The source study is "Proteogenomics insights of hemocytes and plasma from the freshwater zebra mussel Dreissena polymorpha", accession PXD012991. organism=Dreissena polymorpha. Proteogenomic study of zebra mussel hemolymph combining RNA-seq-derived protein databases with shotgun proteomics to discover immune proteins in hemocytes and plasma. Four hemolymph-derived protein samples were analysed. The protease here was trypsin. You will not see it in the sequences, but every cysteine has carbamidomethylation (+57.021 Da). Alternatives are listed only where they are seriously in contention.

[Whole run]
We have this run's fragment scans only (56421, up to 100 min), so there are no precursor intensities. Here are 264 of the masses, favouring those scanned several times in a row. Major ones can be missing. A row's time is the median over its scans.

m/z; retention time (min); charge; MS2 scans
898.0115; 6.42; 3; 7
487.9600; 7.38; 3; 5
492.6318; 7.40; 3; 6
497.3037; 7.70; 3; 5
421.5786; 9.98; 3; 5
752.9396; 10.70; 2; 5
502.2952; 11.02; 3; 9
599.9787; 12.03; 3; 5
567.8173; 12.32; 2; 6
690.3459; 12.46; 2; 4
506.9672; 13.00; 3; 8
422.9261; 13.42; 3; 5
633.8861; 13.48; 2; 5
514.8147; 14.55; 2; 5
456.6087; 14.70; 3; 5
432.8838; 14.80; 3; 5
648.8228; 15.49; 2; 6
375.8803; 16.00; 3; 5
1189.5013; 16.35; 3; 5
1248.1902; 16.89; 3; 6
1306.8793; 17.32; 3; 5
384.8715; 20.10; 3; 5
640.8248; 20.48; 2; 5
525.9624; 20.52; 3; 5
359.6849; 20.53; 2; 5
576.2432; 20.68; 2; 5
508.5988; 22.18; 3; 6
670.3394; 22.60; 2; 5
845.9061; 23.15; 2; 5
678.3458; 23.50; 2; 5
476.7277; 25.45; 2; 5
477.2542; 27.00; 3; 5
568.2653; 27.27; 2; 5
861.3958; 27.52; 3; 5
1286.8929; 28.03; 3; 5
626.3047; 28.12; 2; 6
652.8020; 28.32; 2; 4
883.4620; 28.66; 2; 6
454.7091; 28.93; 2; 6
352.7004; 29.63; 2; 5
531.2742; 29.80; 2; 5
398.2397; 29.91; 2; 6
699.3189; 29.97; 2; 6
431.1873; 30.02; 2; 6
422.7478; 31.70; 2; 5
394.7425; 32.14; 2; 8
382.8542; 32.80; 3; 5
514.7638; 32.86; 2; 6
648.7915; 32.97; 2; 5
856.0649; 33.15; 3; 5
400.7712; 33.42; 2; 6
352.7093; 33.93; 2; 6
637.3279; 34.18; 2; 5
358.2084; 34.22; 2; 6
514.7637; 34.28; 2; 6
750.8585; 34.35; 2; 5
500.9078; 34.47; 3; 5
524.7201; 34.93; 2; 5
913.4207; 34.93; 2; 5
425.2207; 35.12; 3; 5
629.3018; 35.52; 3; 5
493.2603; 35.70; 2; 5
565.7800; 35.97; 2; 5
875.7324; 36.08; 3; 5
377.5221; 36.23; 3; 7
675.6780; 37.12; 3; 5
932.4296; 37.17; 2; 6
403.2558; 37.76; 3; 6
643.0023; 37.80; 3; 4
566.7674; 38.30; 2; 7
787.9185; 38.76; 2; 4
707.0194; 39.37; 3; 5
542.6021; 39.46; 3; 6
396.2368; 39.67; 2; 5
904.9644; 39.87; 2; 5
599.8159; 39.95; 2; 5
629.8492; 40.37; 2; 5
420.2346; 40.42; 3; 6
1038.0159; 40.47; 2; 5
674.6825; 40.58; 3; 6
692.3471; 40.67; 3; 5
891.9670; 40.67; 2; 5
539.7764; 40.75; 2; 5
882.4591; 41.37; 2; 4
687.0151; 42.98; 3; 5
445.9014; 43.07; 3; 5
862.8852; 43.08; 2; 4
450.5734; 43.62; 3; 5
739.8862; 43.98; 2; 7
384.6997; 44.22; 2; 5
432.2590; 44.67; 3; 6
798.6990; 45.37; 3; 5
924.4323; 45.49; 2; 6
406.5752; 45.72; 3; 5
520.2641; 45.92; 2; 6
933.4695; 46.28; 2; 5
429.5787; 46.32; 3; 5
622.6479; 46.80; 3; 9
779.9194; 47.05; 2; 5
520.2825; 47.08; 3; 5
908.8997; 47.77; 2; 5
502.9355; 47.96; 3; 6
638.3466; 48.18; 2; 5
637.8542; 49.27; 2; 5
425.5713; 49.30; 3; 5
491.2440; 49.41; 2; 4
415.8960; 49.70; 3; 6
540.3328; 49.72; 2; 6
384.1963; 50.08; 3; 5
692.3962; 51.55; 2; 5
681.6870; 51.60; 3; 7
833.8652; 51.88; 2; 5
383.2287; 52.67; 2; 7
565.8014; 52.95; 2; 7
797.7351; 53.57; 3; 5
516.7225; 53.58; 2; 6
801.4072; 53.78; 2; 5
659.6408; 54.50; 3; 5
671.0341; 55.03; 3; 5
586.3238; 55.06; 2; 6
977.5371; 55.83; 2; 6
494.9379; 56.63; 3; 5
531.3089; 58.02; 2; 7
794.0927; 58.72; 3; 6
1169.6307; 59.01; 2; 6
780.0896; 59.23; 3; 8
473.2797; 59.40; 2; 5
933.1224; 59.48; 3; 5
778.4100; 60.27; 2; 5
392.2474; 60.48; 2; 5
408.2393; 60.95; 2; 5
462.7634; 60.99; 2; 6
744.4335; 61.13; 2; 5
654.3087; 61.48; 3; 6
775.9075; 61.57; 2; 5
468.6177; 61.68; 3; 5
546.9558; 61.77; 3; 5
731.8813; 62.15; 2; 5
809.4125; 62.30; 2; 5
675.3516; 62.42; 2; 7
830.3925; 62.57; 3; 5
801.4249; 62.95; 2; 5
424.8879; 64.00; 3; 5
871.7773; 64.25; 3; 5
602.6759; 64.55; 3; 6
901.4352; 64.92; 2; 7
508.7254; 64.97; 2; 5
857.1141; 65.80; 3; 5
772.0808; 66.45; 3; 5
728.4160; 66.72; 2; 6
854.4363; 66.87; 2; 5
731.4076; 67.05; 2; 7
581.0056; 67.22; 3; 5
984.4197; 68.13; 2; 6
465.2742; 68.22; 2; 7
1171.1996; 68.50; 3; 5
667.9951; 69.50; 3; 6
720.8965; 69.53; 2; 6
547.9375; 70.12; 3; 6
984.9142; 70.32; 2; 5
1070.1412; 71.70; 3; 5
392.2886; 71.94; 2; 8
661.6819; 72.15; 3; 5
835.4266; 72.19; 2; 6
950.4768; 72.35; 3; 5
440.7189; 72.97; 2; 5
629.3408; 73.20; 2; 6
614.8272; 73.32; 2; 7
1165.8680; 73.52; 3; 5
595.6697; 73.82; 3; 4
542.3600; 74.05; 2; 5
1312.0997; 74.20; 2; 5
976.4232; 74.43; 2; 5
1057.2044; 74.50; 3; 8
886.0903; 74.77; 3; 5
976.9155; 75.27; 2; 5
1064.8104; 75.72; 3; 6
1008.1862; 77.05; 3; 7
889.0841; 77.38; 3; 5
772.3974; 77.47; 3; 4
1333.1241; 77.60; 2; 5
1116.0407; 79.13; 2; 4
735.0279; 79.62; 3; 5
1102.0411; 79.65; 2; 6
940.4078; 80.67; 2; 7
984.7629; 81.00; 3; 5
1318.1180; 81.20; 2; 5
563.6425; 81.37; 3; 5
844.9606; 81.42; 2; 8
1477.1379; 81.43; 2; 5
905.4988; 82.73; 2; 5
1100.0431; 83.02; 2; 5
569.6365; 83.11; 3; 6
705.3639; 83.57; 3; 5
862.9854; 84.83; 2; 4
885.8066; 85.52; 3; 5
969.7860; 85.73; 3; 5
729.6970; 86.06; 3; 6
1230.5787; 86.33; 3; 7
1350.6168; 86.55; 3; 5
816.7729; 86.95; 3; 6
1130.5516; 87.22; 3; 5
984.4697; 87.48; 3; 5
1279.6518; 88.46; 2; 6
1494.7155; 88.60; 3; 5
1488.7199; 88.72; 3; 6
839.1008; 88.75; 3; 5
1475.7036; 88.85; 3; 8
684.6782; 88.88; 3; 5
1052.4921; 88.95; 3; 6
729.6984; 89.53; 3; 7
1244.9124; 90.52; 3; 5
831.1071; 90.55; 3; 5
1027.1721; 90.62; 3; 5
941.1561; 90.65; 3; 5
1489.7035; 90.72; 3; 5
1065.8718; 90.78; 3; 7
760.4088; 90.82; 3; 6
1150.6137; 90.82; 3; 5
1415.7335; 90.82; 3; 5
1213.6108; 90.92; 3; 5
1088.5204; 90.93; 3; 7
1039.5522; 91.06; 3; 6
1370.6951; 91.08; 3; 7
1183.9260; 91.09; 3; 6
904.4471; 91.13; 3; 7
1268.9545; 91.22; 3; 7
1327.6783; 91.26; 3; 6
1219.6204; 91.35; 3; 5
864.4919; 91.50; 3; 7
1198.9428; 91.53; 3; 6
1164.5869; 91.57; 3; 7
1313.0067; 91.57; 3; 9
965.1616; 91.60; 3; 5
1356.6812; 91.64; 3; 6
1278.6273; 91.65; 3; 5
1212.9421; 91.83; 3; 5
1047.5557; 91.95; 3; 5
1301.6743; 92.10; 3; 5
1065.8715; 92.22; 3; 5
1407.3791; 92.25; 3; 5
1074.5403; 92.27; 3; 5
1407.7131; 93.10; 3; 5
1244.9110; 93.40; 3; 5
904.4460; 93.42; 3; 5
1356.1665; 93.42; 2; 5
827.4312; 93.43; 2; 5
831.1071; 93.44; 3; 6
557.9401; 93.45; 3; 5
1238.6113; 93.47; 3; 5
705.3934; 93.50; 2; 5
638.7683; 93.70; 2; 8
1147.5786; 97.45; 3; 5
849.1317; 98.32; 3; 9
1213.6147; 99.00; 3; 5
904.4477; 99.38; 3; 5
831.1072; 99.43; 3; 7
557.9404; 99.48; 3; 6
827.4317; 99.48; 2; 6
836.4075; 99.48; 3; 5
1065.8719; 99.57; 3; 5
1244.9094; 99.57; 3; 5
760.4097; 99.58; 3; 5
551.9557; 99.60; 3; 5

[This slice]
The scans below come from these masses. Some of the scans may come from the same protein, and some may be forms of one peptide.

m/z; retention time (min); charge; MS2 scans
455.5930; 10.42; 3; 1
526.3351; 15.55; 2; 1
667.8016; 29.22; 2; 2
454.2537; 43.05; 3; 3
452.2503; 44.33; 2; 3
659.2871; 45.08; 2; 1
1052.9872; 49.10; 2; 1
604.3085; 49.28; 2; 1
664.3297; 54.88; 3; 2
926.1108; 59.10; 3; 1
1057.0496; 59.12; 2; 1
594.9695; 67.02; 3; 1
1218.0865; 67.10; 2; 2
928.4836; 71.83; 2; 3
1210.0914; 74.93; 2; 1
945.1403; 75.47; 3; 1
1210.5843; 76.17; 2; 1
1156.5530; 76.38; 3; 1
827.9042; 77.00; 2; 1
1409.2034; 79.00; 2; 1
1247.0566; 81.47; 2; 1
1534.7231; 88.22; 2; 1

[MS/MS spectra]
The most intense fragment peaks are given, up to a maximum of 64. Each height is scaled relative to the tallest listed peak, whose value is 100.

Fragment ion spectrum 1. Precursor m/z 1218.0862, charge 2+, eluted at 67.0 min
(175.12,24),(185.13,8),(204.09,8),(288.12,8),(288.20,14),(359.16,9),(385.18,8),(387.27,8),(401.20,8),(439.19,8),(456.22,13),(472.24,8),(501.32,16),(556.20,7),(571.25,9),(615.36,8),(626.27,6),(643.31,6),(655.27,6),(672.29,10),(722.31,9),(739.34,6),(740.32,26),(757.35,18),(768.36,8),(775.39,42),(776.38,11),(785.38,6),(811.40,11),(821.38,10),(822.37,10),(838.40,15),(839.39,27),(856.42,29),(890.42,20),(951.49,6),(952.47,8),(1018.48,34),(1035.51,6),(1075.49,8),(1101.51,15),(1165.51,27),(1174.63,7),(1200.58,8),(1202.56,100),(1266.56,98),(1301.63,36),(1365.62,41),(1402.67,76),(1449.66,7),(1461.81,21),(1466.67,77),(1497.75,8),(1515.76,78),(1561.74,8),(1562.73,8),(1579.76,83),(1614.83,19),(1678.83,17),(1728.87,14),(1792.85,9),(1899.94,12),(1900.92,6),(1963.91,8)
What each peak is: 1202.56 is y10-CH4SO, 1266.56 is y10, 1579.76 is y13, 1515.76 is y13-CH4SO, 1466.67 is y12, 1402.67 is y12-CH4SO, 775.39 is y6, 1365.62 is y11, 1301.63 is y11-CH4SO, 1018.48 is y8, 856.42 is b9, 1165.51 is y9, 839.39 is b9-NH3, 740.32 is b8-NH3, 175.12 is y1, 890.42 is y7, 1614.83 is y14-CH4SO, 757.35 is b8, 1678.83 is y14, 501.32 is y4, 1101.51 is y9-CH4SO, 838.40 is b9-H2O, 288.20 is y2, 1728.87 is y15-CH4SO, 1899.94 is y17-CH4SO, 1792.85 is y15, 952.47 is b10-NH3, 288.12 is internal TDA, 1562.73 is y13-NH3, 185.13 is b2, 387.27 is y3, 385.18 is internal GNNV, 401.20 is b4, 472.24 is b5, 615.36 is y5, 1561.74 is y13-H2O, 1449.66 is y12-NH3, 626.27 is b7-NH3, 643.31 is b7, 951.49 is b10-H2O, 739.34 is b8-H2O
Shortlist:
1. ALTDAGNNVLTVTM[Oxidation]QDCNNVIR, very high, 99%
Source protein: Fibrinogen C-terminal domain-containing protein (DPMN_129865, A0A9D4H1Y3)

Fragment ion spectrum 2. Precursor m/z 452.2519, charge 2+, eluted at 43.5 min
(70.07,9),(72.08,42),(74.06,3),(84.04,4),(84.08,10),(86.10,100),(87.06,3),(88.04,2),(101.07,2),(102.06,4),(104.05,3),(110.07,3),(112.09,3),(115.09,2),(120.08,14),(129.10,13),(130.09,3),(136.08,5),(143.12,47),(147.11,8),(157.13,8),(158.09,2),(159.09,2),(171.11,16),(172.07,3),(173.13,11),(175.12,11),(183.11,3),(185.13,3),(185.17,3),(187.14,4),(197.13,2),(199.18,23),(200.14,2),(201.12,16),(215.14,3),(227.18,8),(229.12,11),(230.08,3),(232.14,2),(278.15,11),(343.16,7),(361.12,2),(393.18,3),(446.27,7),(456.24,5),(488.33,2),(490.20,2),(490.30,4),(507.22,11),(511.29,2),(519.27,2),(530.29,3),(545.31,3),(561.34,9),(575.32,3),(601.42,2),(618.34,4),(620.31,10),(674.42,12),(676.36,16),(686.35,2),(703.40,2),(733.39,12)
What each peak is: 86.10 is imm. L/I, 143.12 is a2, 72.08 is imm. V, 199.18 is internal LL-CO, 171.11 is b2, 129.10 is y1-H2O, 733.39 is y6, 507.22 is y4, 278.15 is y2, 620.31 is y5, 84.08 is imm. K-NH3, 227.18 is internal LL, 147.11 is y1, 343.16 is internal LND, 456.24 is internal LLND, 230.08 is internal ND, 87.06 is imm. N, 393.18 is y3, 104.05 is imm. M, 130.09 is y1-NH3, 361.12 is internal NDM, 490.20 is y4-NH3, 88.04 is imm. D
Shortlist:
1. AVLLNDMK, very high, 99%
Source protein: Uncharacterized protein (DPMN_097163, A0A9D4LA25)

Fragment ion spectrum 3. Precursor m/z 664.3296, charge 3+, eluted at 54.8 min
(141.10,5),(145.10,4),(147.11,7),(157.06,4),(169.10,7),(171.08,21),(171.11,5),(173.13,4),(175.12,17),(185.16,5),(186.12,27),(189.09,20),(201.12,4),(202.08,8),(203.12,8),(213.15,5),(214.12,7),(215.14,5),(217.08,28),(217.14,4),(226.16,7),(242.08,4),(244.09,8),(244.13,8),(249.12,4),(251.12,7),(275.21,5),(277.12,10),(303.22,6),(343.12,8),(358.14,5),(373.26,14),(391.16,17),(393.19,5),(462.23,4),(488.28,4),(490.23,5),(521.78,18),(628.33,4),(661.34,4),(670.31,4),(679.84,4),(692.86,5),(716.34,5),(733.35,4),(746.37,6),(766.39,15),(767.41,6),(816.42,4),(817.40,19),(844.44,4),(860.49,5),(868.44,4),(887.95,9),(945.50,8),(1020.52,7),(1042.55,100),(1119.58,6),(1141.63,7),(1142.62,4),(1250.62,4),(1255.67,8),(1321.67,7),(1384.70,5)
What each peak is: 186.12 is a2, 766.39 is y14-NH3++, 1020.52 is y9, 214.12 is b2, 147.11 is y1, 1321.67 is y12, 1119.58 is y10, 860.49 is y8, 275.21 is y2, 670.31 is b6, 661.34 is y12++, 1250.62 is y11
Shortlist:
1. NVNDQVAMVCSQLAADKK, high, 90%
Source protein: Palmitoyl-protein thioesterase 1 (DPMN_073925, A0A9D3YHP5)

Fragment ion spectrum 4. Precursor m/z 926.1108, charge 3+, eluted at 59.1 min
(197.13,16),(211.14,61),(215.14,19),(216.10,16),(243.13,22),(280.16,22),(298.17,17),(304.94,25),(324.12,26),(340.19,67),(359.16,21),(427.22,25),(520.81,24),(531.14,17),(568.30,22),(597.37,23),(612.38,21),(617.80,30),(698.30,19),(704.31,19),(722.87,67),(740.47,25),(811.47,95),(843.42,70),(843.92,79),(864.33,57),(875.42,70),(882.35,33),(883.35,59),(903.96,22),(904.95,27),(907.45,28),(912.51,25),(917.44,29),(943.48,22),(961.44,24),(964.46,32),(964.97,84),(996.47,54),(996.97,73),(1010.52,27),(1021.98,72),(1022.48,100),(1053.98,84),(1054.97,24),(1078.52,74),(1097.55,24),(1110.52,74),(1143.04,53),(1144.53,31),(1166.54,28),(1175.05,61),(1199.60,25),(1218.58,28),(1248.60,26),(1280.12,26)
What each peak is: 1022.48 is y18-CH4SO++ isotope, 1053.98 is y18++, 843.92 is y15-CH4SO++ isotope, 1110.52 is y19++, 1078.52 is y19-CH4SO++, 996.97 is y17++ isotope, 1021.98 is y18-CH4SO++, 875.42 is y15++, 843.42 is y15-CH4SO++, 340.19 is internal PLE, 722.87 is y12++, 1175.05 is y20++, 996.47 is y17++, 1143.04 is y20-CH4SO++, 617.80 is y10++, 917.44 is y8-NH3, 1166.54 is y20-NH3++, 1280.12 is y22++, 427.22 is internal SPLE, 568.30 is internal PLELD, 216.10 is b3
Shortlist:
1. GASPLELDNQGM[Oxidation]TPLHYACFAGRPR selected as M+2, high, 90%
Source protein: Uncharacterized protein (DPMN_097163, A0A9D4LA25)

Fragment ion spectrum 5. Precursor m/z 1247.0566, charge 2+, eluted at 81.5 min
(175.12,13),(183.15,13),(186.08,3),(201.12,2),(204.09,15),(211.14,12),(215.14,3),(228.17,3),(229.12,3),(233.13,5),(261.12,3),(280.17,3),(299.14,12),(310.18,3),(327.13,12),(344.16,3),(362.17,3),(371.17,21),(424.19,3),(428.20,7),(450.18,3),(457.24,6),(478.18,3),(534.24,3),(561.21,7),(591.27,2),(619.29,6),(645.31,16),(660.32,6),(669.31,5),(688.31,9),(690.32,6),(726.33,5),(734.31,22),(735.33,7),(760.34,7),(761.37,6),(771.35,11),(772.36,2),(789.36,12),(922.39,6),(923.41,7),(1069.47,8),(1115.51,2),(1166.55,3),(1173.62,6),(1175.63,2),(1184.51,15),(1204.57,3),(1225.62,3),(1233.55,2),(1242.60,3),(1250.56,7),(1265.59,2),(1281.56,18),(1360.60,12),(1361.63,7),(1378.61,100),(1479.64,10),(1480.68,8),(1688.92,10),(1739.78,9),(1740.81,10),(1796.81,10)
What each peak is: 1378.61 is y12, 371.17 is internal PLC, 1281.56 is y11, 645.31 is y5, 1184.51 is y10, 183.15 is internal PL-CO, 1360.60 is y12-H2O, 327.13 is b2, 211.14 is internal PL, 299.14 is a2, 1479.64 is y13, 1796.81 is y16, 688.31 is internal PLCGPY, 1739.78 is y15, 428.20 is internal PLCG, 760.34 is y6, 923.41 is y7, 619.29 is internal PPGGFY, 457.24 is y3, 233.13 is internal YP-CO, 310.18 is y2, 261.12 is internal YP, 478.18 is internal CGPY, 424.19 is b3, 344.16 is internal PYT-H2O, 362.17 is internal PYT, 534.24 is internal YPLC
Shortlist:
1. YYPLCGPYTPPGGFYDGMFYK, very high, 99%
Source protein: Fibrinogen C-terminal domain-containing protein (DPMN_129865, A0A9D4H1Y3)

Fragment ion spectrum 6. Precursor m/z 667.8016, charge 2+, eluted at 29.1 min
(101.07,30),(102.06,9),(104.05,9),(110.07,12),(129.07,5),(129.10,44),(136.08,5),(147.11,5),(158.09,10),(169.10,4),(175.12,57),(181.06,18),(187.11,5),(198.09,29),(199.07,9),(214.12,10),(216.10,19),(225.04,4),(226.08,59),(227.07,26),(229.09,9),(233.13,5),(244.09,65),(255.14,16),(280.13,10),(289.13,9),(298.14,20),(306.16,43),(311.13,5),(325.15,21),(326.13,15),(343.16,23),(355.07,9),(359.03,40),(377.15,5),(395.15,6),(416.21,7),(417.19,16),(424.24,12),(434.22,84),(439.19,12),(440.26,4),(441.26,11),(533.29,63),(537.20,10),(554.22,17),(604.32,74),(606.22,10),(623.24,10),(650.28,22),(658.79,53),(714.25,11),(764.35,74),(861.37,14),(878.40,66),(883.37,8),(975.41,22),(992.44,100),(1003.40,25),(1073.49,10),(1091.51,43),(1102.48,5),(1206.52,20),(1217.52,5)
What each peak is: 992.44 is y8, 434.22 is y3, 764.35 is y6, 604.32 is y5, 878.40 is y7, 244.09 is b2, 533.29 is y4, 226.08 is b2-H2O, 175.12 is y1, 658.79 is parent-H2O++, 1091.51 is y9, 306.16 is y2, 101.07 is a1, 227.07 is b2-NH3, 343.16 is b3, 975.41 is y8-NH3, 325.15 is b3-H2O, 1206.52 is y10, 216.10 is a2, 554.22 is b5-NH3, 417.19 is y3-NH3, 326.13 is b3-NH3, 861.37 is y7-NH3, 439.19 is b4-H2O, 714.25 is b6-NH3, 158.09 is y1-NH3, 214.12 is internal VN, 229.09 is internal NN, 104.05 is imm. M, 289.13 is y2-NH3, 883.37 is b8-H2O
Shortlist:
1. QDVNNCAVQMR, very high, 99%
Source protein: Fibrinogen C-terminal domain-containing protein (DPMN_129865, A0A9D4H1Y3)

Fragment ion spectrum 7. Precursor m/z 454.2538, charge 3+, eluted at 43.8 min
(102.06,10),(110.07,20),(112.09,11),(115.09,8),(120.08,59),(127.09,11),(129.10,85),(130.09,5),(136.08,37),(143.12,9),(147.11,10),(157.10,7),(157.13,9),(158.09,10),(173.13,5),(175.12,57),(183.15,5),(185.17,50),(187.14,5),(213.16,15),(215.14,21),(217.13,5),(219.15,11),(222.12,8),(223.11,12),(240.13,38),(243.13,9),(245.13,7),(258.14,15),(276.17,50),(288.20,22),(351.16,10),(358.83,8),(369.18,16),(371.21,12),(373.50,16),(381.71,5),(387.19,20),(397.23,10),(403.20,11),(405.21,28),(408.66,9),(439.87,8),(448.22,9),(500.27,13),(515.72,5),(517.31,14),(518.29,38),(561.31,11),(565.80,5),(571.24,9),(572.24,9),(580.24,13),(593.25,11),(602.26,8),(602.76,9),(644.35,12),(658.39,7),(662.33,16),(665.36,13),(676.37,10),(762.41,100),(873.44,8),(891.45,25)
What each peak is: 762.41 is y6, 120.08 is imm. F, 175.12 is y1, 276.17 is y2, 185.17 is a2, 240.13 is internal EK-H2O, 518.29 is y4, 405.21 is y3, 891.45 is y7, 215.14 is internal LE-CO, 387.19 is internal EKE, 369.18 is internal EKE-H2O, 213.16 is b2, 258.14 is internal EK, 500.27 is internal LEKE, 665.36 is y5, 112.09 is imm. R-NH3, 158.09 is y1-NH3, 102.06 is imm. E, 243.13 is internal LE, 873.44 is y7-H2O, 381.71 is y6++, 565.80 is y9-H2O++
Shortlist:
1. VLEKEPFLETR, very high, 99%
Source protein: Uncharacterized protein (DPMN_097163, A0A9D4LA25)

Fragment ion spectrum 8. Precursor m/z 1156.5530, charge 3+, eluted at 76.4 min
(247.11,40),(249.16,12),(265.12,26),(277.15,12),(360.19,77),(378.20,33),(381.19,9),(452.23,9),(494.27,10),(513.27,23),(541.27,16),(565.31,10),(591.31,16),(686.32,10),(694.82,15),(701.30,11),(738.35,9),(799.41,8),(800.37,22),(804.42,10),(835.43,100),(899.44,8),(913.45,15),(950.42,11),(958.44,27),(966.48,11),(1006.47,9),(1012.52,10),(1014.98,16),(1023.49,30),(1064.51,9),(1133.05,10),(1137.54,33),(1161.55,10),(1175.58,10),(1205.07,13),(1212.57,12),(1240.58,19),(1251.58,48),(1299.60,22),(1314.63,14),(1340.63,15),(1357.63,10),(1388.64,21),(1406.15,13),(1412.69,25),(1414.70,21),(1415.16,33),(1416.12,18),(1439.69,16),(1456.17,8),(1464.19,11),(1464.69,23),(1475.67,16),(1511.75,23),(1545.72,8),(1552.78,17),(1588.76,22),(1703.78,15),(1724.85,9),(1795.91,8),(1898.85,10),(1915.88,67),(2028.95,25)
What each peak is: 835.43 is y7, 360.19 is b3-H2O, 1915.88 is y17, 1251.58 is y11, 247.11 is b2-H2O, 1137.54 is y10, 378.20 is b3, 1023.49 is y9, 958.44 is y17++, 265.12 is b2, 2028.95 is y18, 1464.69 is y27++ isotope, 513.27 is a4, 1588.76 is y14, 1388.64 is y12, 1240.58 is y23++, 1552.78 is b14, 1439.69 is b13, 1475.67 is y13, 591.31 is y5, 1014.98 is y18++, 541.27 is b4, 694.82 is y12++, 1703.78 is y15, 1340.63 is b12, 1406.15 is y26-NH3++, 1205.07 is y22++, 249.16 is internal LY-CO, 277.15 is internal LY, 966.48 is y8, 1464.19 is y27++, 1898.85 is y17-NH3, 1161.55 is y21++, 1357.63 is y25++, 1133.05 is y20++, 1006.47 is y9-NH3, 1064.51 is y19++, 381.19 is internal SGHV, 452.23 is internal LSHN, 1545.72 is y28++
Shortlist:
1. YTLYVNSFASGHVLPDDLSHNNGMPFSTIDR, very high, 99%
Source protein: Fibrinogen C-terminal domain-containing protein (DPMN_129865, A0A9D4H1Y3)

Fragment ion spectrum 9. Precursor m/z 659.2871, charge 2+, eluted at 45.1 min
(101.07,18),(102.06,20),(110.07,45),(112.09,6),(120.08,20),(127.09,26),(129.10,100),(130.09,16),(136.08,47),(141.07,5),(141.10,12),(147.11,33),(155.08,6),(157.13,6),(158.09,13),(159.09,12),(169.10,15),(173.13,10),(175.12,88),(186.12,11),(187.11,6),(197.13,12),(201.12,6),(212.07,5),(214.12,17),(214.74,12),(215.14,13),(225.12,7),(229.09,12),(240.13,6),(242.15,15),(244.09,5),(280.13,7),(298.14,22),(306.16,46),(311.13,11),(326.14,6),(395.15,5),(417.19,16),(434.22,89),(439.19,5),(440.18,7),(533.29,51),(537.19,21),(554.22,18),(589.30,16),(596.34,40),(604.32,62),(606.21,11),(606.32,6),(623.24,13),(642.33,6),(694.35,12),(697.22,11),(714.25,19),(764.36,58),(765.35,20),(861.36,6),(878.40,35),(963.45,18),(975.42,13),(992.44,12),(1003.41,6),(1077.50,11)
Compared with scan 6, this peptide measures about 17.03 Da lighter. Recurring here: scan 6's y1, y2, y3, y4, y5, y6, y7 and y8. Shifted by that mass: scan 6's b3 to 326.14.
What each peak is: 434.22 is y3, 175.12 is y1, 604.32 is y5, 764.36 is y6, 533.29 is y4, 306.16 is y2, 878.40 is y7, 298.14 is a3, 537.19 is b5-NH3, 714.25 is b6, 554.22 is b5, 101.07 is imm. Q, 214.12 is internal VN, 417.19 is y3-NH3, 975.42 is y8-NH3, 158.09 is y1-NH3, 992.44 is y8, 229.09 is internal NN, 697.22 is b6-NH3, 186.12 is internal VN-CO, 440.18 is b4, 861.36 is y7-NH3, 326.14 is b3, 112.09 is imm. R-NH3
Shortlist:
1. [Gln->pyro-Glu]-QDVNNCAVQMR, very high, 99%
Source protein: Fibrinogen C-terminal domain-containing protein (DPMN_129865, A0A9D4H1Y3)

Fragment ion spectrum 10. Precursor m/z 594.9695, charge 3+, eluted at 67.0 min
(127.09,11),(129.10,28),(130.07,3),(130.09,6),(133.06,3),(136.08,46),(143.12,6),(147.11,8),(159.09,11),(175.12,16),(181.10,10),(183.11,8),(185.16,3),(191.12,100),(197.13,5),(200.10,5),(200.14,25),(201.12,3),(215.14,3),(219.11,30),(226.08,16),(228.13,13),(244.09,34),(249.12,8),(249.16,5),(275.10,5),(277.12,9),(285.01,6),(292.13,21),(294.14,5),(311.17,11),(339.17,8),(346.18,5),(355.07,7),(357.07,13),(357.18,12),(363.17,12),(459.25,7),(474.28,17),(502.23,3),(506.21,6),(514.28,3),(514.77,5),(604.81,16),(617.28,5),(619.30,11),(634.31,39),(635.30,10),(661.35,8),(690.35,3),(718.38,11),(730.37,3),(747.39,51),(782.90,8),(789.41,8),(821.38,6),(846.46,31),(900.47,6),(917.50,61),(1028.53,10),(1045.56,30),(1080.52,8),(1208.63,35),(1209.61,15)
What each peak is: 191.12 is a2, 917.50 is y8, 747.39 is y6, 136.08 is imm. Y, 634.31 is y5, 1208.63 is y10, 244.09 is internal EN, 846.46 is y7, 219.11 is b2, 1045.56 is y9, 129.10 is y1-H2O, 200.14 is internal NI-CO, 292.13 is internal YQ, 474.28 is y4, 226.08 is internal EN-H2O, 604.81 is y10++, 228.13 is internal NI, 357.18 is internal ENI, 363.17 is internal YQA, 718.38 is y12++, 1028.53 is y9-NH3, 277.12 is internal FE, 339.17 is internal ENI-H2O, 147.11 is y1, 249.12 is internal FE-CO, 782.90 is y13++, 661.35 is y11++, 459.25 is y8++, 900.47 is y8-NH3, 130.09 is y1-NH3, 617.28 is y5-NH3, 200.10 is internal QA, 514.77 is y9-NH3++, 730.37 is y6-NH3
Shortlist:
1. AFENIYQAVLCGNRK, very high, 99%
Source protein: Uncharacterized protein (DPMN_097163, A0A9D4LA25)

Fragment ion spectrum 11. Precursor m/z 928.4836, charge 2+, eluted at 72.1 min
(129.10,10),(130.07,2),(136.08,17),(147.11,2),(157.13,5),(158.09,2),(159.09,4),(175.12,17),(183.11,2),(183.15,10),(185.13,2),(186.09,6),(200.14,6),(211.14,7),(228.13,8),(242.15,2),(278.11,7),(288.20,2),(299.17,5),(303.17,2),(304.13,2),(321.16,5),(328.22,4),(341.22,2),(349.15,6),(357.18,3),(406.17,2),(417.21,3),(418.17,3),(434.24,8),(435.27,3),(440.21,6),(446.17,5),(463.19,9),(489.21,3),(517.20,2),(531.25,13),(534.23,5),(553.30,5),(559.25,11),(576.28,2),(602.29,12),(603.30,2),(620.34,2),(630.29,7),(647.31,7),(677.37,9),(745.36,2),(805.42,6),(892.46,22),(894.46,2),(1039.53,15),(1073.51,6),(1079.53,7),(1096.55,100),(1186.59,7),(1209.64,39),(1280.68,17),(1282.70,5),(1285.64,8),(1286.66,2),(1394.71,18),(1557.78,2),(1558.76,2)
What each peak is: 1096.55 is y10, 1209.64 is y11, 892.46 is y8, 1394.71 is y13, 136.08 is imm. Y, 175.12 is y1, 1280.68 is y12, 1039.53 is y9, 559.25 is b6-NH3, 677.37 is y6, 647.31 is b7, 278.11 is internal YN, 1079.53 is y10-NH3, 630.29 is b7-NH3, 349.15 is internal YNA, 805.42 is y7, 186.09 is internal NA, 299.17 is b4, 157.13 is a2, 435.27 is y3, 185.13 is b2, 406.17 is internal GYNA, 620.34 is y5, 1557.78 is y14, 242.15 is b3, 158.09 is y1-NH3, 288.20 is y2, 576.28 is b6
Shortlist:
1. LAGGYNAIGFSQGGQFLR, high, 90%
Source protein: Palmitoyl-protein thioesterase 1 (DPMN_073925, A0A9D3YHP5)

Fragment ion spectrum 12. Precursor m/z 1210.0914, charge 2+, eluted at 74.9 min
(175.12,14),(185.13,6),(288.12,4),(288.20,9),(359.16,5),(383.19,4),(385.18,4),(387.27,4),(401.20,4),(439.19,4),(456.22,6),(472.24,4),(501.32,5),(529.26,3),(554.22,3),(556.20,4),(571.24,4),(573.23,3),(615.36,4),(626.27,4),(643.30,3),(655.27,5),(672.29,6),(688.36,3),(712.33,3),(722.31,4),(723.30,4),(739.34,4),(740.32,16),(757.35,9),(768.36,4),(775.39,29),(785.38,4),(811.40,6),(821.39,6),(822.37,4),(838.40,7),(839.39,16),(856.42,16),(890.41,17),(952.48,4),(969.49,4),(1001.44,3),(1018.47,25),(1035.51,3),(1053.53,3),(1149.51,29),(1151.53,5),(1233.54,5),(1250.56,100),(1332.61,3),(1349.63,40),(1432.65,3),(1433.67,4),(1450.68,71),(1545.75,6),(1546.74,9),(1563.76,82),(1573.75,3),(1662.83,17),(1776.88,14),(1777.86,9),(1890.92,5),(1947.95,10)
Against scan 1, this peptide measures about 15.99 Da lighter. The peaks in common include scan 1's y1, y2, y3, y4, y5, y6, y7 and y8. Shifted by that mass: that scan's y9 to 1149.51, y10 to 1250.56, y11 to 1349.63, y12 to 1450.68, y13 to 1563.76.
What each peak is: 1250.56 is y10, 1563.76 is y13, 1450.68 is y12, 1349.63 is y11, 775.39 is y6, 1149.51 is y9, 1018.47 is y8, 890.41 is y7, 1662.83 is y14, 839.39 is b9-NH3, 856.42 is b9, 740.32 is b8-NH3, 175.12 is y1, 1776.88 is y15, 1947.95 is y17, 288.20 is y2, 757.35 is b8, 1546.74 is y13-NH3, 838.40 is b9-H2O, 1545.75 is y13-H2O, 185.13 is b2, 501.32 is y4, 1233.54 is y10-NH3, 1890.92 is y16, 952.48 is b10-NH3, 385.18 is internal GNNV, 739.34 is b8-H2O, 472.24 is b5, 626.27 is b7-NH3, 387.27 is y3, 288.12 is internal TDA, 383.19 is b4-H2O, 615.36 is y5, 401.20 is b4, 969.49 is b10, 1001.44 is y8-NH3, 643.30 is b7, 1053.53 is b11-NH3, 529.26 is b6, 1332.61 is y11-NH3
Shortlist:
1. ALTDAGNNVLTVTMQDCNNVIR, very high, 99%
Source protein: Fibrinogen C-terminal domain-containing protein (DPMN_129865, A0A9D4H1Y3)

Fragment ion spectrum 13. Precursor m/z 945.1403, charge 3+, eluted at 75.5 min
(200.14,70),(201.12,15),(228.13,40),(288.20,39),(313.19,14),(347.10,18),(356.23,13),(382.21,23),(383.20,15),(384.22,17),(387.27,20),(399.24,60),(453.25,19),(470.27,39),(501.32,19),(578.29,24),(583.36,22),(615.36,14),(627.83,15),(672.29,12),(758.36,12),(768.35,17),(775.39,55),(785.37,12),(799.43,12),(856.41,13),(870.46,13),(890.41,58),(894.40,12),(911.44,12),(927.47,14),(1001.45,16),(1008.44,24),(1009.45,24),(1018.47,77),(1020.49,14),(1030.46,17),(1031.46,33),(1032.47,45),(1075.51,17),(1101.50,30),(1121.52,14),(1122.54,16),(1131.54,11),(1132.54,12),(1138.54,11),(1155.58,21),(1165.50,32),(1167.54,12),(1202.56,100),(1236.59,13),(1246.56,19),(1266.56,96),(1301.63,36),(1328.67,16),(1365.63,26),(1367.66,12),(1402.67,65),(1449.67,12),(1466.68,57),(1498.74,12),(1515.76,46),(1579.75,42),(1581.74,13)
Compared with scan 1, this peptide measures about 398.24 Da heavier. Recurring here: scan 1's y6, y7, y8, y9, y10, y11, y12 and y13. Moved by the same mass: that scan's b2 to 583.36 (b5 here), b4 to 799.43 (b7 here), b5 to 870.46 (b8 here), b8 to 1155.58 (b11 here).
What each peak is: 1202.56 is y10-CH4SO, 1266.56 is y10, 1018.47 is y8, 200.14 is a2, 1402.67 is y12-CH4SO, 399.24 is b3, 890.41 is y7, 1466.68 is y12, 775.39 is y6, 1515.76 is y13-CH4SO, 1579.75 is y13, 228.13 is b2, 470.27 is b4, 288.20 is y2, 1301.63 is y11-CH4SO, 1165.50 is y9, 1101.50 is b20-NH3++, 1365.63 is y11, 578.29 is b11++, 382.21 is b3-NH3, 583.36 is b5, 1155.58 is b11, 387.27 is y3, 501.32 is y4, 453.25 is b4-NH3, 1075.51 is y19++, 1001.45 is y8-NH3, 627.83 is b12++, 201.12 is internal TV, 615.36 is y5, 870.46 is b8, 356.23 is internal IK[Carbamyl]A, 799.43 is b7, 1449.67 is y12-NH3, 758.36 is y6-NH3, 1138.54 is b11-NH3
Shortlist:
1. NIK[Carbamyl]ALTDAGNNVLTVTM[Oxidation]QDCNNVIR, high, 90%
Source protein: Fibrinogen C-terminal domain-containing protein (DPMN_129865, A0A9D4H1Y3)

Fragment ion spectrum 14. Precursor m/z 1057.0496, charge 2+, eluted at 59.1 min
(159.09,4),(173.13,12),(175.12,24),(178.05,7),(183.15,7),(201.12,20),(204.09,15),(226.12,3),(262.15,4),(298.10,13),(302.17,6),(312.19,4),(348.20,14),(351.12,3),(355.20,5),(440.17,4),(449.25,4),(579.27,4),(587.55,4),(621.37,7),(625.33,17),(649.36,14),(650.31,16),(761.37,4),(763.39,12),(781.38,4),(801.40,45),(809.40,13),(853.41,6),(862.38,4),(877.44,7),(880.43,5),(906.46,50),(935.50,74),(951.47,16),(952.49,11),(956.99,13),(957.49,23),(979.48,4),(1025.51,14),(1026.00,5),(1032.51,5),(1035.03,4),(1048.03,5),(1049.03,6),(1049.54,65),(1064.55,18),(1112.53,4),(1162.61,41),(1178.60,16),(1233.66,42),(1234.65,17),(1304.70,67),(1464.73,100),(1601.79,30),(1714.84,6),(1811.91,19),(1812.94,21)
What each peak is: 1464.73 is y13, 935.50 is y8, 1304.70 is y12, 1049.54 is y9, 906.46 is y16++, 801.40 is y14++, 1233.66 is y11, 1162.61 is y10, 1601.79 is y14, 175.12 is y1, 957.49 is y17++ isotope, 201.12 is b2, 1811.91 is y16, 1064.55 is b10, 625.33 is y5, 1178.60 is b11, 951.47 is b9, 650.31 is internal PLHCAA, 649.36 is b6, 348.20 is internal PLH, 298.10 is internal HC, 809.40 is b7, 956.99 is y17++, 173.13 is a2, 621.37 is a6, 302.17 is b3, 1714.84 is y15, 1032.51 is y9-NH3, 1048.03 is parent-H2O++, 880.43 is b8, 579.27 is internal PLHCA, 312.19 is internal ITP, 440.17 is internal HCAA, 262.15 is y2
Shortlist:
1. SITPLHCAAINPNVSYLSR, very high, 99%
Source protein: Uncharacterized protein (DPMN_097163, A0A9D4LA25)

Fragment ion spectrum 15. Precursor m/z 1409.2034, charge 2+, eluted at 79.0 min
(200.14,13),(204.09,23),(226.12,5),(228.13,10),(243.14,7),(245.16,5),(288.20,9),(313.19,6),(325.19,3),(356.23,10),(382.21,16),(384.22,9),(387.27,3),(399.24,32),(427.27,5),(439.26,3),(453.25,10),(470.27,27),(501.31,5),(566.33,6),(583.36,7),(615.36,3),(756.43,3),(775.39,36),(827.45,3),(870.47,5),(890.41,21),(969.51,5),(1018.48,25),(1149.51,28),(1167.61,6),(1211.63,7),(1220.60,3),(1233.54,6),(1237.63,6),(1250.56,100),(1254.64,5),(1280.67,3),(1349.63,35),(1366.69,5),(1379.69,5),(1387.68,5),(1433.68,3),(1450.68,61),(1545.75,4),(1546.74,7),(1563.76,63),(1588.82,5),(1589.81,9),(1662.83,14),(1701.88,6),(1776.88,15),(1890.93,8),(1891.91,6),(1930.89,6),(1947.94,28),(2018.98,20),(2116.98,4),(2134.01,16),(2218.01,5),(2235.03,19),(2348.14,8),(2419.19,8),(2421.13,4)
Relative to scan 13, the neutral mass is about 16.01 Da lighter. Recurring here: that scan's b8, y2, y3, y4, y5, y6, y7 and y8. Shifted by that mass: that scan's y9 to 1149.51, y10 to 1250.56, y11 to 1349.63, y12 to 1450.68, y13 to 1563.76.
What each peak is: 1250.56 is y10, 1563.76 is y13, 1450.68 is y12, 775.39 is y6, 1349.63 is y11, 399.24 is b3, 1149.51 is y9, 1947.94 is y17, 470.27 is b4, 1018.48 is y8, 890.41 is y7, 2018.98 is y18, 2235.03 is y20, 382.21 is b3-NH3, 2134.01 is y19, 1776.88 is y15, 1662.83 is y14, 200.14 is a2, 453.25 is b4-NH3, 228.13 is b2, 356.23 is internal IK[Carbamyl]A, 288.20 is y2, 2348.14 is y21, 1890.93 is y16, 2419.19 is y22, 583.36 is b5, 1546.74 is y13-NH3, 243.14 is internal K[Carbamyl]A, 566.33 is b5-NH3, 1233.54 is y10-NH3, 1237.63 is b12-NH3, 2218.01 is y20-NH3, 501.31 is y4, 870.47 is b8, 1254.64 is b12, 2116.98 is y19-NH3, 1545.75 is y13-H2O, 387.27 is y3, 615.36 is y5
Shortlist:
1. NIK[Carbamyl]ALTDAGNNVLTVTMQDCNNVIR, high, 90%
Source protein: Fibrinogen C-terminal domain-containing protein (DPMN_129865, A0A9D4H1Y3)

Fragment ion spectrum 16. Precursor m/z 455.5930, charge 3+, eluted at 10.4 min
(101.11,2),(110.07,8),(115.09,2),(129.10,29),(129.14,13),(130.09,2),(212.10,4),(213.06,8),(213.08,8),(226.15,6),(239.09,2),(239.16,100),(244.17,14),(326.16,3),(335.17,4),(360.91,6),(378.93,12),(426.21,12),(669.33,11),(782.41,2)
What each peak is: 129.10 is y1-H2O, 244.17 is y2, 426.21 is b4, 669.33 is b6, 226.15 is y2-H2O, 335.17 is b6++, 326.16 is b6-H2O++, 130.09 is y1-NH3, 782.41 is b7, 101.11 is imm. K
Shortlist:
1. RGPDKDLKPNPK, high, 90%
Source protein: Uncharacterized protein (DPMN_097163, A0A9D4LA25)

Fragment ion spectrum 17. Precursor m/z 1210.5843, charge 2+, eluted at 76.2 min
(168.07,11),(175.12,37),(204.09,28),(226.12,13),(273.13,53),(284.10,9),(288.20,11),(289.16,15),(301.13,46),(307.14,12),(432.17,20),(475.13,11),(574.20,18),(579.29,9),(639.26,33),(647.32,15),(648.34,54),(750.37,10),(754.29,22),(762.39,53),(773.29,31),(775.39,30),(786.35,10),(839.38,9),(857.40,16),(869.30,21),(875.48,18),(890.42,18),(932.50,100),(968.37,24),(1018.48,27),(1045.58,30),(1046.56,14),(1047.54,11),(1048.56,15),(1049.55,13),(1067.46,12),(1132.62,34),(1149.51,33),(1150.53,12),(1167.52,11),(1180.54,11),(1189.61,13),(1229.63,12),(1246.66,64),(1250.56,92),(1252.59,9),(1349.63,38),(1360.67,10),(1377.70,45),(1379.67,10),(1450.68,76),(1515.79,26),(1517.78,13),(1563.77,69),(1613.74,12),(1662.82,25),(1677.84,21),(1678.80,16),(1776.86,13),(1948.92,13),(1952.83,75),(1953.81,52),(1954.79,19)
Compared with scan 12, this peptide measures about 0.99 Da heavier. Recurring here: that scan's y8, y9, y10, y11, y12, y13, y14 and y15. Moved by the same mass: scan 12's b9 to 857.40, y17 to 1948.92.
What each peak is: 1250.56 is y10, 1450.68 is y12, 1563.77 is y13, 1349.63 is y11, 175.12 is y1, 1149.51 is y9, 775.39 is y6, 1018.48 is y8, 1662.82 is y14, 890.42 is y7, 857.40 is b9, 1948.92 is y17, 1776.86 is y15, 288.20 is y2, 839.38 is b9-H2O
Shortlist:
1. ALTDAGN[Deamidated]NVLTVTMQDCNNVIR, high, 90%
2. ALTDAGNN[Deamidated]VLTVTMQDCNNVIR, very low, 5%
Source protein: Fibrinogen C-terminal domain-containing protein (DPMN_129865, A0A9D4H1Y3)

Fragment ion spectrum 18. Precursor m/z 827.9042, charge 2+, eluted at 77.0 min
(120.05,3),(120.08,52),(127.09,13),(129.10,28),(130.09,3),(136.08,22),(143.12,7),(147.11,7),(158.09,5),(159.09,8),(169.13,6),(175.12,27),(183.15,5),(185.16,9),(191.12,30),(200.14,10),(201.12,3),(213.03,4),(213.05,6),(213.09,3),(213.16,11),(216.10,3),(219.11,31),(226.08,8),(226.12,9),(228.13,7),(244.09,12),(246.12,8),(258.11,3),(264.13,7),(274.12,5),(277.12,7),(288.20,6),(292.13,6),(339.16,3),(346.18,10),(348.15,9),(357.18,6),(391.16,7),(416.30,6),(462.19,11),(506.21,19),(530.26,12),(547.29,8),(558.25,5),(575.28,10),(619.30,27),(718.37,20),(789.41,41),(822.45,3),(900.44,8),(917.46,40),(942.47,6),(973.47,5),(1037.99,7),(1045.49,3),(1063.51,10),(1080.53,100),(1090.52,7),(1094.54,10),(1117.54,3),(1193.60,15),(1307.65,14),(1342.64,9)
Compared with scan 10, this peptide measures about 128.09 Da lighter. Shared peaks include scan 10's b2. Shifted by that mass: that scan's y4 to 346.18 (y3 here), y5 to 506.21 (y4 here), y6 to 619.30 (y5 here), y7 to 718.37 (y6 here), y8 to 789.41 (y7 here).
What each peak is: 1080.53 is y9, 120.08 is imm. F, 789.41 is y7, 917.46 is y8, 219.11 is b2, 191.12 is a2, 619.30 is y5, 175.12 is y1, 136.08 is imm. Y, 718.37 is y6, 506.21 is y4, 1193.60 is y10, 1307.65 is y11, 244.09 is internal EN, 462.19 is b4, 213.16 is internal VL, 346.18 is y3, 575.28 is b5, 200.14 is internal NI-CO, 1063.51 is y9-NH3, 185.16 is internal VL-CO, 348.15 is b3, 226.08 is internal EN-H2O, 547.29 is a5, 900.44 is y8-NH3, 277.12 is internal FE, 228.13 is internal NI, 391.16 is internal FEN, 264.13 is internal YQ-CO, 357.18 is internal ENI, 292.13 is internal YQ, 274.12 is internal LC, 558.25 is b5-NH3, 158.09 is y1-NH3, 216.10 is internal EN-CO, 339.16 is internal ENI-H2O
Shortlist:
1. AFENIYQAVLCGNR, very high, 99%
Source protein: Uncharacterized protein (DPMN_097163, A0A9D4LA25)

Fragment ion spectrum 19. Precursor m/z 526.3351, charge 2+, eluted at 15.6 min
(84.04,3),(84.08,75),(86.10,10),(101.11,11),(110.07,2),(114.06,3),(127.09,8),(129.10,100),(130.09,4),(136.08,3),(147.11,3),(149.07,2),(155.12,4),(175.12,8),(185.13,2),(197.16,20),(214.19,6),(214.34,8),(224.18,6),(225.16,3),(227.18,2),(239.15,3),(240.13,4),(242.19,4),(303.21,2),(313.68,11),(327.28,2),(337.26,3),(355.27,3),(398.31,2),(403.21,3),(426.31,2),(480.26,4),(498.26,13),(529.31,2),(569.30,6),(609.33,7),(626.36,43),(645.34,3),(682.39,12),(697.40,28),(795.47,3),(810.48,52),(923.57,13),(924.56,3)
What each peak is: 129.10 is y1-H2O, 84.08 is imm. K-NH3, 810.48 is y6, 697.40 is y5, 923.57 is y7, 101.11 is a1, 86.10 is imm. L/I, 214.19 is a2, 224.18 is b2-H2O, 242.19 is b2, 130.09 is y1-NH3, 84.04 is imm. E-H2O, 147.11 is y1, 355.27 is b3, 337.26 is b3-H2O, 225.16 is b2-NH3, 327.28 is a3, 110.07 is imm. H
Shortlist:
1. KLIEK[Carbamyl]HIK, high, 85%
Source protein: Palmitoyl-protein thioesterase 1 (DPMN_073925, A0A9D3YHP5)

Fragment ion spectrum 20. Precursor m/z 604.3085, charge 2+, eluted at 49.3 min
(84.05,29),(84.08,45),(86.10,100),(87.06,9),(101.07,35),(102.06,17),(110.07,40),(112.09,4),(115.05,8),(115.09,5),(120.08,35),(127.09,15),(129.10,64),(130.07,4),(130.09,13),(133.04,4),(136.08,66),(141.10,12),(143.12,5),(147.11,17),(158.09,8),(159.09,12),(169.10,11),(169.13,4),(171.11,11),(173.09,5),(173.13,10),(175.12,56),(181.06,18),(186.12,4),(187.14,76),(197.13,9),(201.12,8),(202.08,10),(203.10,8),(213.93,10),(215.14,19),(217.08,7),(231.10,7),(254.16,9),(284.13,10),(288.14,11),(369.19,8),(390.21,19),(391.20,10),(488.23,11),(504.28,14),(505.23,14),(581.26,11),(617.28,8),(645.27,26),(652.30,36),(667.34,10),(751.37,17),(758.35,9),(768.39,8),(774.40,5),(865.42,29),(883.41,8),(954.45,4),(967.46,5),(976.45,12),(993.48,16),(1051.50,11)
What each peak is: 86.10 is imm. L/I, 187.14 is a2, 175.12 is y1, 652.30 is y5, 101.07 is imm. Q, 120.08 is imm. F, 84.05 is imm. Q-NH3, 865.42 is y7, 390.21 is y3, 215.14 is b2, 751.37 is y6, 993.48 is y8, 976.45 is y8-NH3, 488.23 is y8-H2O++, 87.06 is imm. N, 197.13 is b2-H2O, 158.09 is y1-NH3, 112.09 is imm. R-NH3
Shortlist:
1. TLQNVFDNTR, very high, 99%
Source protein: Uncharacterized protein (DPMN_097163, A0A9D4LA25)
Probably mixed in: RPDM[Oxidation]ELPADTYLTDR [z=3] - 254.16 is b2, 369.19 is b3, 391.20 is y3, 504.28 is y4, 645.27 is b5, 667.34 is y5, 758.35 is b6, 768.39 is y6, 883.41 is y7, 954.45 is y8

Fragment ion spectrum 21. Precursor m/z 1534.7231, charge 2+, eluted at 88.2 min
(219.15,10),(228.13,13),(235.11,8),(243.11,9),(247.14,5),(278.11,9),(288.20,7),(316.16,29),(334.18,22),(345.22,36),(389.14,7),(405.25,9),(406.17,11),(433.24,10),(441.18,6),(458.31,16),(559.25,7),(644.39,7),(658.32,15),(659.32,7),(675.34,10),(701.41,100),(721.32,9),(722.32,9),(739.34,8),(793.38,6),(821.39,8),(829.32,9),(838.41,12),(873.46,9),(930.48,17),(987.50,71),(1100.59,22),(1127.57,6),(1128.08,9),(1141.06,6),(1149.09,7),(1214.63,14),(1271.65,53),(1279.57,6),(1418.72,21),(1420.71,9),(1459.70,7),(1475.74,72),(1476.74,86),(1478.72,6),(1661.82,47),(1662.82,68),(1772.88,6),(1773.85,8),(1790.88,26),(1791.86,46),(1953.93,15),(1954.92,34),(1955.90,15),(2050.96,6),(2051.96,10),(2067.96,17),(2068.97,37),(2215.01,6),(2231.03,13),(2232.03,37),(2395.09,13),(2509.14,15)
What each peak is: 701.41 is y6, 1476.74 is y15 isotope, 1475.74 is y15, 987.50 is y10, 1662.82 is y16 isotope, 1271.65 is y13, 1661.82 is y16, 2068.97 is y19 isotope, 345.22 is y3, 1954.92 is y18 isotope, 316.16 is b3-H2O, 1790.88 is y17, 334.18 is b3, 1100.59 is y11, 1418.72 is y14, 930.48 is y9, 2067.96 is y19, 458.31 is y4, 1953.93 is y18, 658.32 is b6-NH3, 1214.63 is y12, 228.13 is internal VQ, 2231.03 is y20, 838.41 is b7, 406.17 is internal QNY, 675.34 is b6, 219.15 is internal FV-CO, 2051.96 is y19-NH3 isotope, 433.24 is b4, 873.46 is y8, 243.11 is internal QN, 278.11 is internal NY, 405.25 is a4, 821.39 is b7-NH3, 235.11 is internal SF, 1773.85 is y17-NH3, 288.20 is y2, 644.39 is y5, 2050.96 is y19-NH3, 441.18 is internal NYY, 247.14 is internal FV
Shortlist:
1. VSFVQNYYNYEWGFGNIGGGDGWLGLR, very high, 99%
Source protein: Fibrinogen C-terminal domain-containing protein (DPMN_129865, A0A9D4H1Y3)

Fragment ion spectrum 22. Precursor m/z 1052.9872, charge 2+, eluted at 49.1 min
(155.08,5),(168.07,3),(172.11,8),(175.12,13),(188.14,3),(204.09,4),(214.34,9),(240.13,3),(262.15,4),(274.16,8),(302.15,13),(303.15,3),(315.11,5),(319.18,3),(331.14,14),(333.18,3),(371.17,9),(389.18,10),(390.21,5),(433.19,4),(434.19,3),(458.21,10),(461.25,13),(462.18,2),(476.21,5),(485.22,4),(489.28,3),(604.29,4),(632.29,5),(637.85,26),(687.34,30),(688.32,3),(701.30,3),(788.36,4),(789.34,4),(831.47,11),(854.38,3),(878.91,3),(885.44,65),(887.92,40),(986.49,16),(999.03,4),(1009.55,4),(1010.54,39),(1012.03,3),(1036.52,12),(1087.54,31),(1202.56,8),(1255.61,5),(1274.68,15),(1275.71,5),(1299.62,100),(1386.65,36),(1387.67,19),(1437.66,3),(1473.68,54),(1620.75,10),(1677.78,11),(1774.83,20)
What each peak is: 1299.62 is y13, 885.44 is y9, 1473.68 is y15, 887.92 is y18++, 1386.65 is y14, 1087.54 is y11, 687.34 is y7, 1774.83 is y18, 986.49 is y10, 331.14 is b3, 461.25 is y5, 302.15 is internal PGF, 175.12 is y1, 1677.78 is y17, 389.18 is internal PGFS, 1620.75 is y16, 1202.56 is y12, 155.08 is internal PG, 315.11 is internal GCP, 476.21 is internal PGFSS, 390.21 is y4, 632.29 is b6, 604.29 is a6, 262.15 is y2, 485.22 is b5, 303.15 is a3, 878.91 is y18-H2O++, 701.30 is b7-H2O, 333.18 is y3, 462.18 is internal CPGF
Shortlist:
1. LGCPGFSSPDTTPTPEAGASR, very high, 99%
Source protein: Glutamate--cysteine ligase (DPMN_087164, A0A9D4KRR3)

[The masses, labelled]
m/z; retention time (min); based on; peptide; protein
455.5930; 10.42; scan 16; RGPDKDLKPNPK; Uncharacterized protein (A0A9D4LA25)
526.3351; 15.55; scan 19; KLIEK[Carbamyl]HIK; Palmitoyl-protein thioesterase 1 (A0A9D3YHP5)
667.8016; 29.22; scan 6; QDVNNCAVQMR; Fibrinogen C-terminal domain-containing protein (A0A9D4H1Y3)
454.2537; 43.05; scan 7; VLEKEPFLETR; Uncharacterized protein (A0A9D4LA25)
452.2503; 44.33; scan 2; AVLLNDMK; Uncharacterized protein (A0A9D4LA25)
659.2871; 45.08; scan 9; [Gln->pyro-Glu]-QDVNNCAVQMR; Fibrinogen C-terminal domain-containing protein (A0A9D4H1Y3)
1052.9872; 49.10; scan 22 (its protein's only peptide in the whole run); LGCPGFSSPDTTPTPEAGASR; Glutamate--cysteine ligase (A0A9D4KRR3) (rests on one peptide)
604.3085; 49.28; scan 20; TLQNVFDNTR; Uncharacterized protein (A0A9D4LA25)
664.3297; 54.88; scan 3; NVNDQVAMVCSQLAADKK; Palmitoyl-protein thioesterase 1 (A0A9D3YHP5)
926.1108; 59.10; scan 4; GASPLELDNQGM[Oxidation]TPLHYACFAGRPR selected as M+2; Uncharacterized protein (A0A9D4LA25)
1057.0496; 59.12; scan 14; SITPLHCAAINPNVSYLSR; Uncharacterized protein (A0A9D4LA25)
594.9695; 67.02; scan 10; AFENIYQAVLCGNRK; Uncharacterized protein (A0A9D4LA25)
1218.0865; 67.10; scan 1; ALTDAGNNVLTVTM[Oxidation]QDCNNVIR; Fibrinogen C-terminal domain-containing protein (A0A9D4H1Y3)
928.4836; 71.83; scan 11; LAGGYNAIGFSQGGQFLR; Palmitoyl-protein thioesterase 1 (A0A9D3YHP5)
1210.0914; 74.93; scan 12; ALTDAGNNVLTVTMQDCNNVIR; Fibrinogen C-terminal domain-containing protein (A0A9D4H1Y3)
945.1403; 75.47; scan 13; NIK[Carbamyl]ALTDAGNNVLTVTM[Oxidation]QDCNNVIR; Fibrinogen C-terminal domain-containing protein (A0A9D4H1Y3)
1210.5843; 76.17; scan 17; ALTDAGN[Deamidated]NVLTVTMQDCNNVIR (site uncertain); Fibrinogen C-terminal domain-containing protein (A0A9D4H1Y3)
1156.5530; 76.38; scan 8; YTLYVNSFASGHVLPDDLSHNNGMPFSTIDR; Fibrinogen C-terminal domain-containing protein (A0A9D4H1Y3)
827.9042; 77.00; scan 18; AFENIYQAVLCGNR; Uncharacterized protein (A0A9D4LA25)
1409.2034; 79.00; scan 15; NIK[Carbamyl]ALTDAGNNVLTVTMQDCNNVIR; Fibrinogen C-terminal domain-containing protein (A0A9D4H1Y3)
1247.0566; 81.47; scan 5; YYPLCGPYTPPGGFYDGMFYK; Fibrinogen C-terminal domain-containing protein (A0A9D4H1Y3)
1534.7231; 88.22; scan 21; VSFVQNYYNYEWGFGNIGGGDGWLGLR; Fibrinogen C-terminal domain-containing protein (A0A9D4H1Y3)

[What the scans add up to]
- Scans 1, 5, 6, 8, 9, 12, 13, 15, 17 and 21: 6 peptides of Fibrinogen C-terminal domain-containing protein (DPMN_129865, A0A9D4H1Y3). These scans cover residues 103-154, 170-211 and 228-248 of its 267 residues.
- Scans 2, 4, 7, 10, 14, 16, 18 and 20: 8 peptides of Uncharacterized protein (DPMN_097163, A0A9D4LA25). These scans cover residues 104-113, 251-262, 265-275, 293-300, 444-458, 507-525 and 563-587 of its 613 residues.
- Scans 3, 11 and 19: 3 peptides of Palmitoyl-protein thioesterase 1 (DPMN_073925, A0A9D3YHP5). These scans cover residues 123-130 and 154-189 of its 254 residues.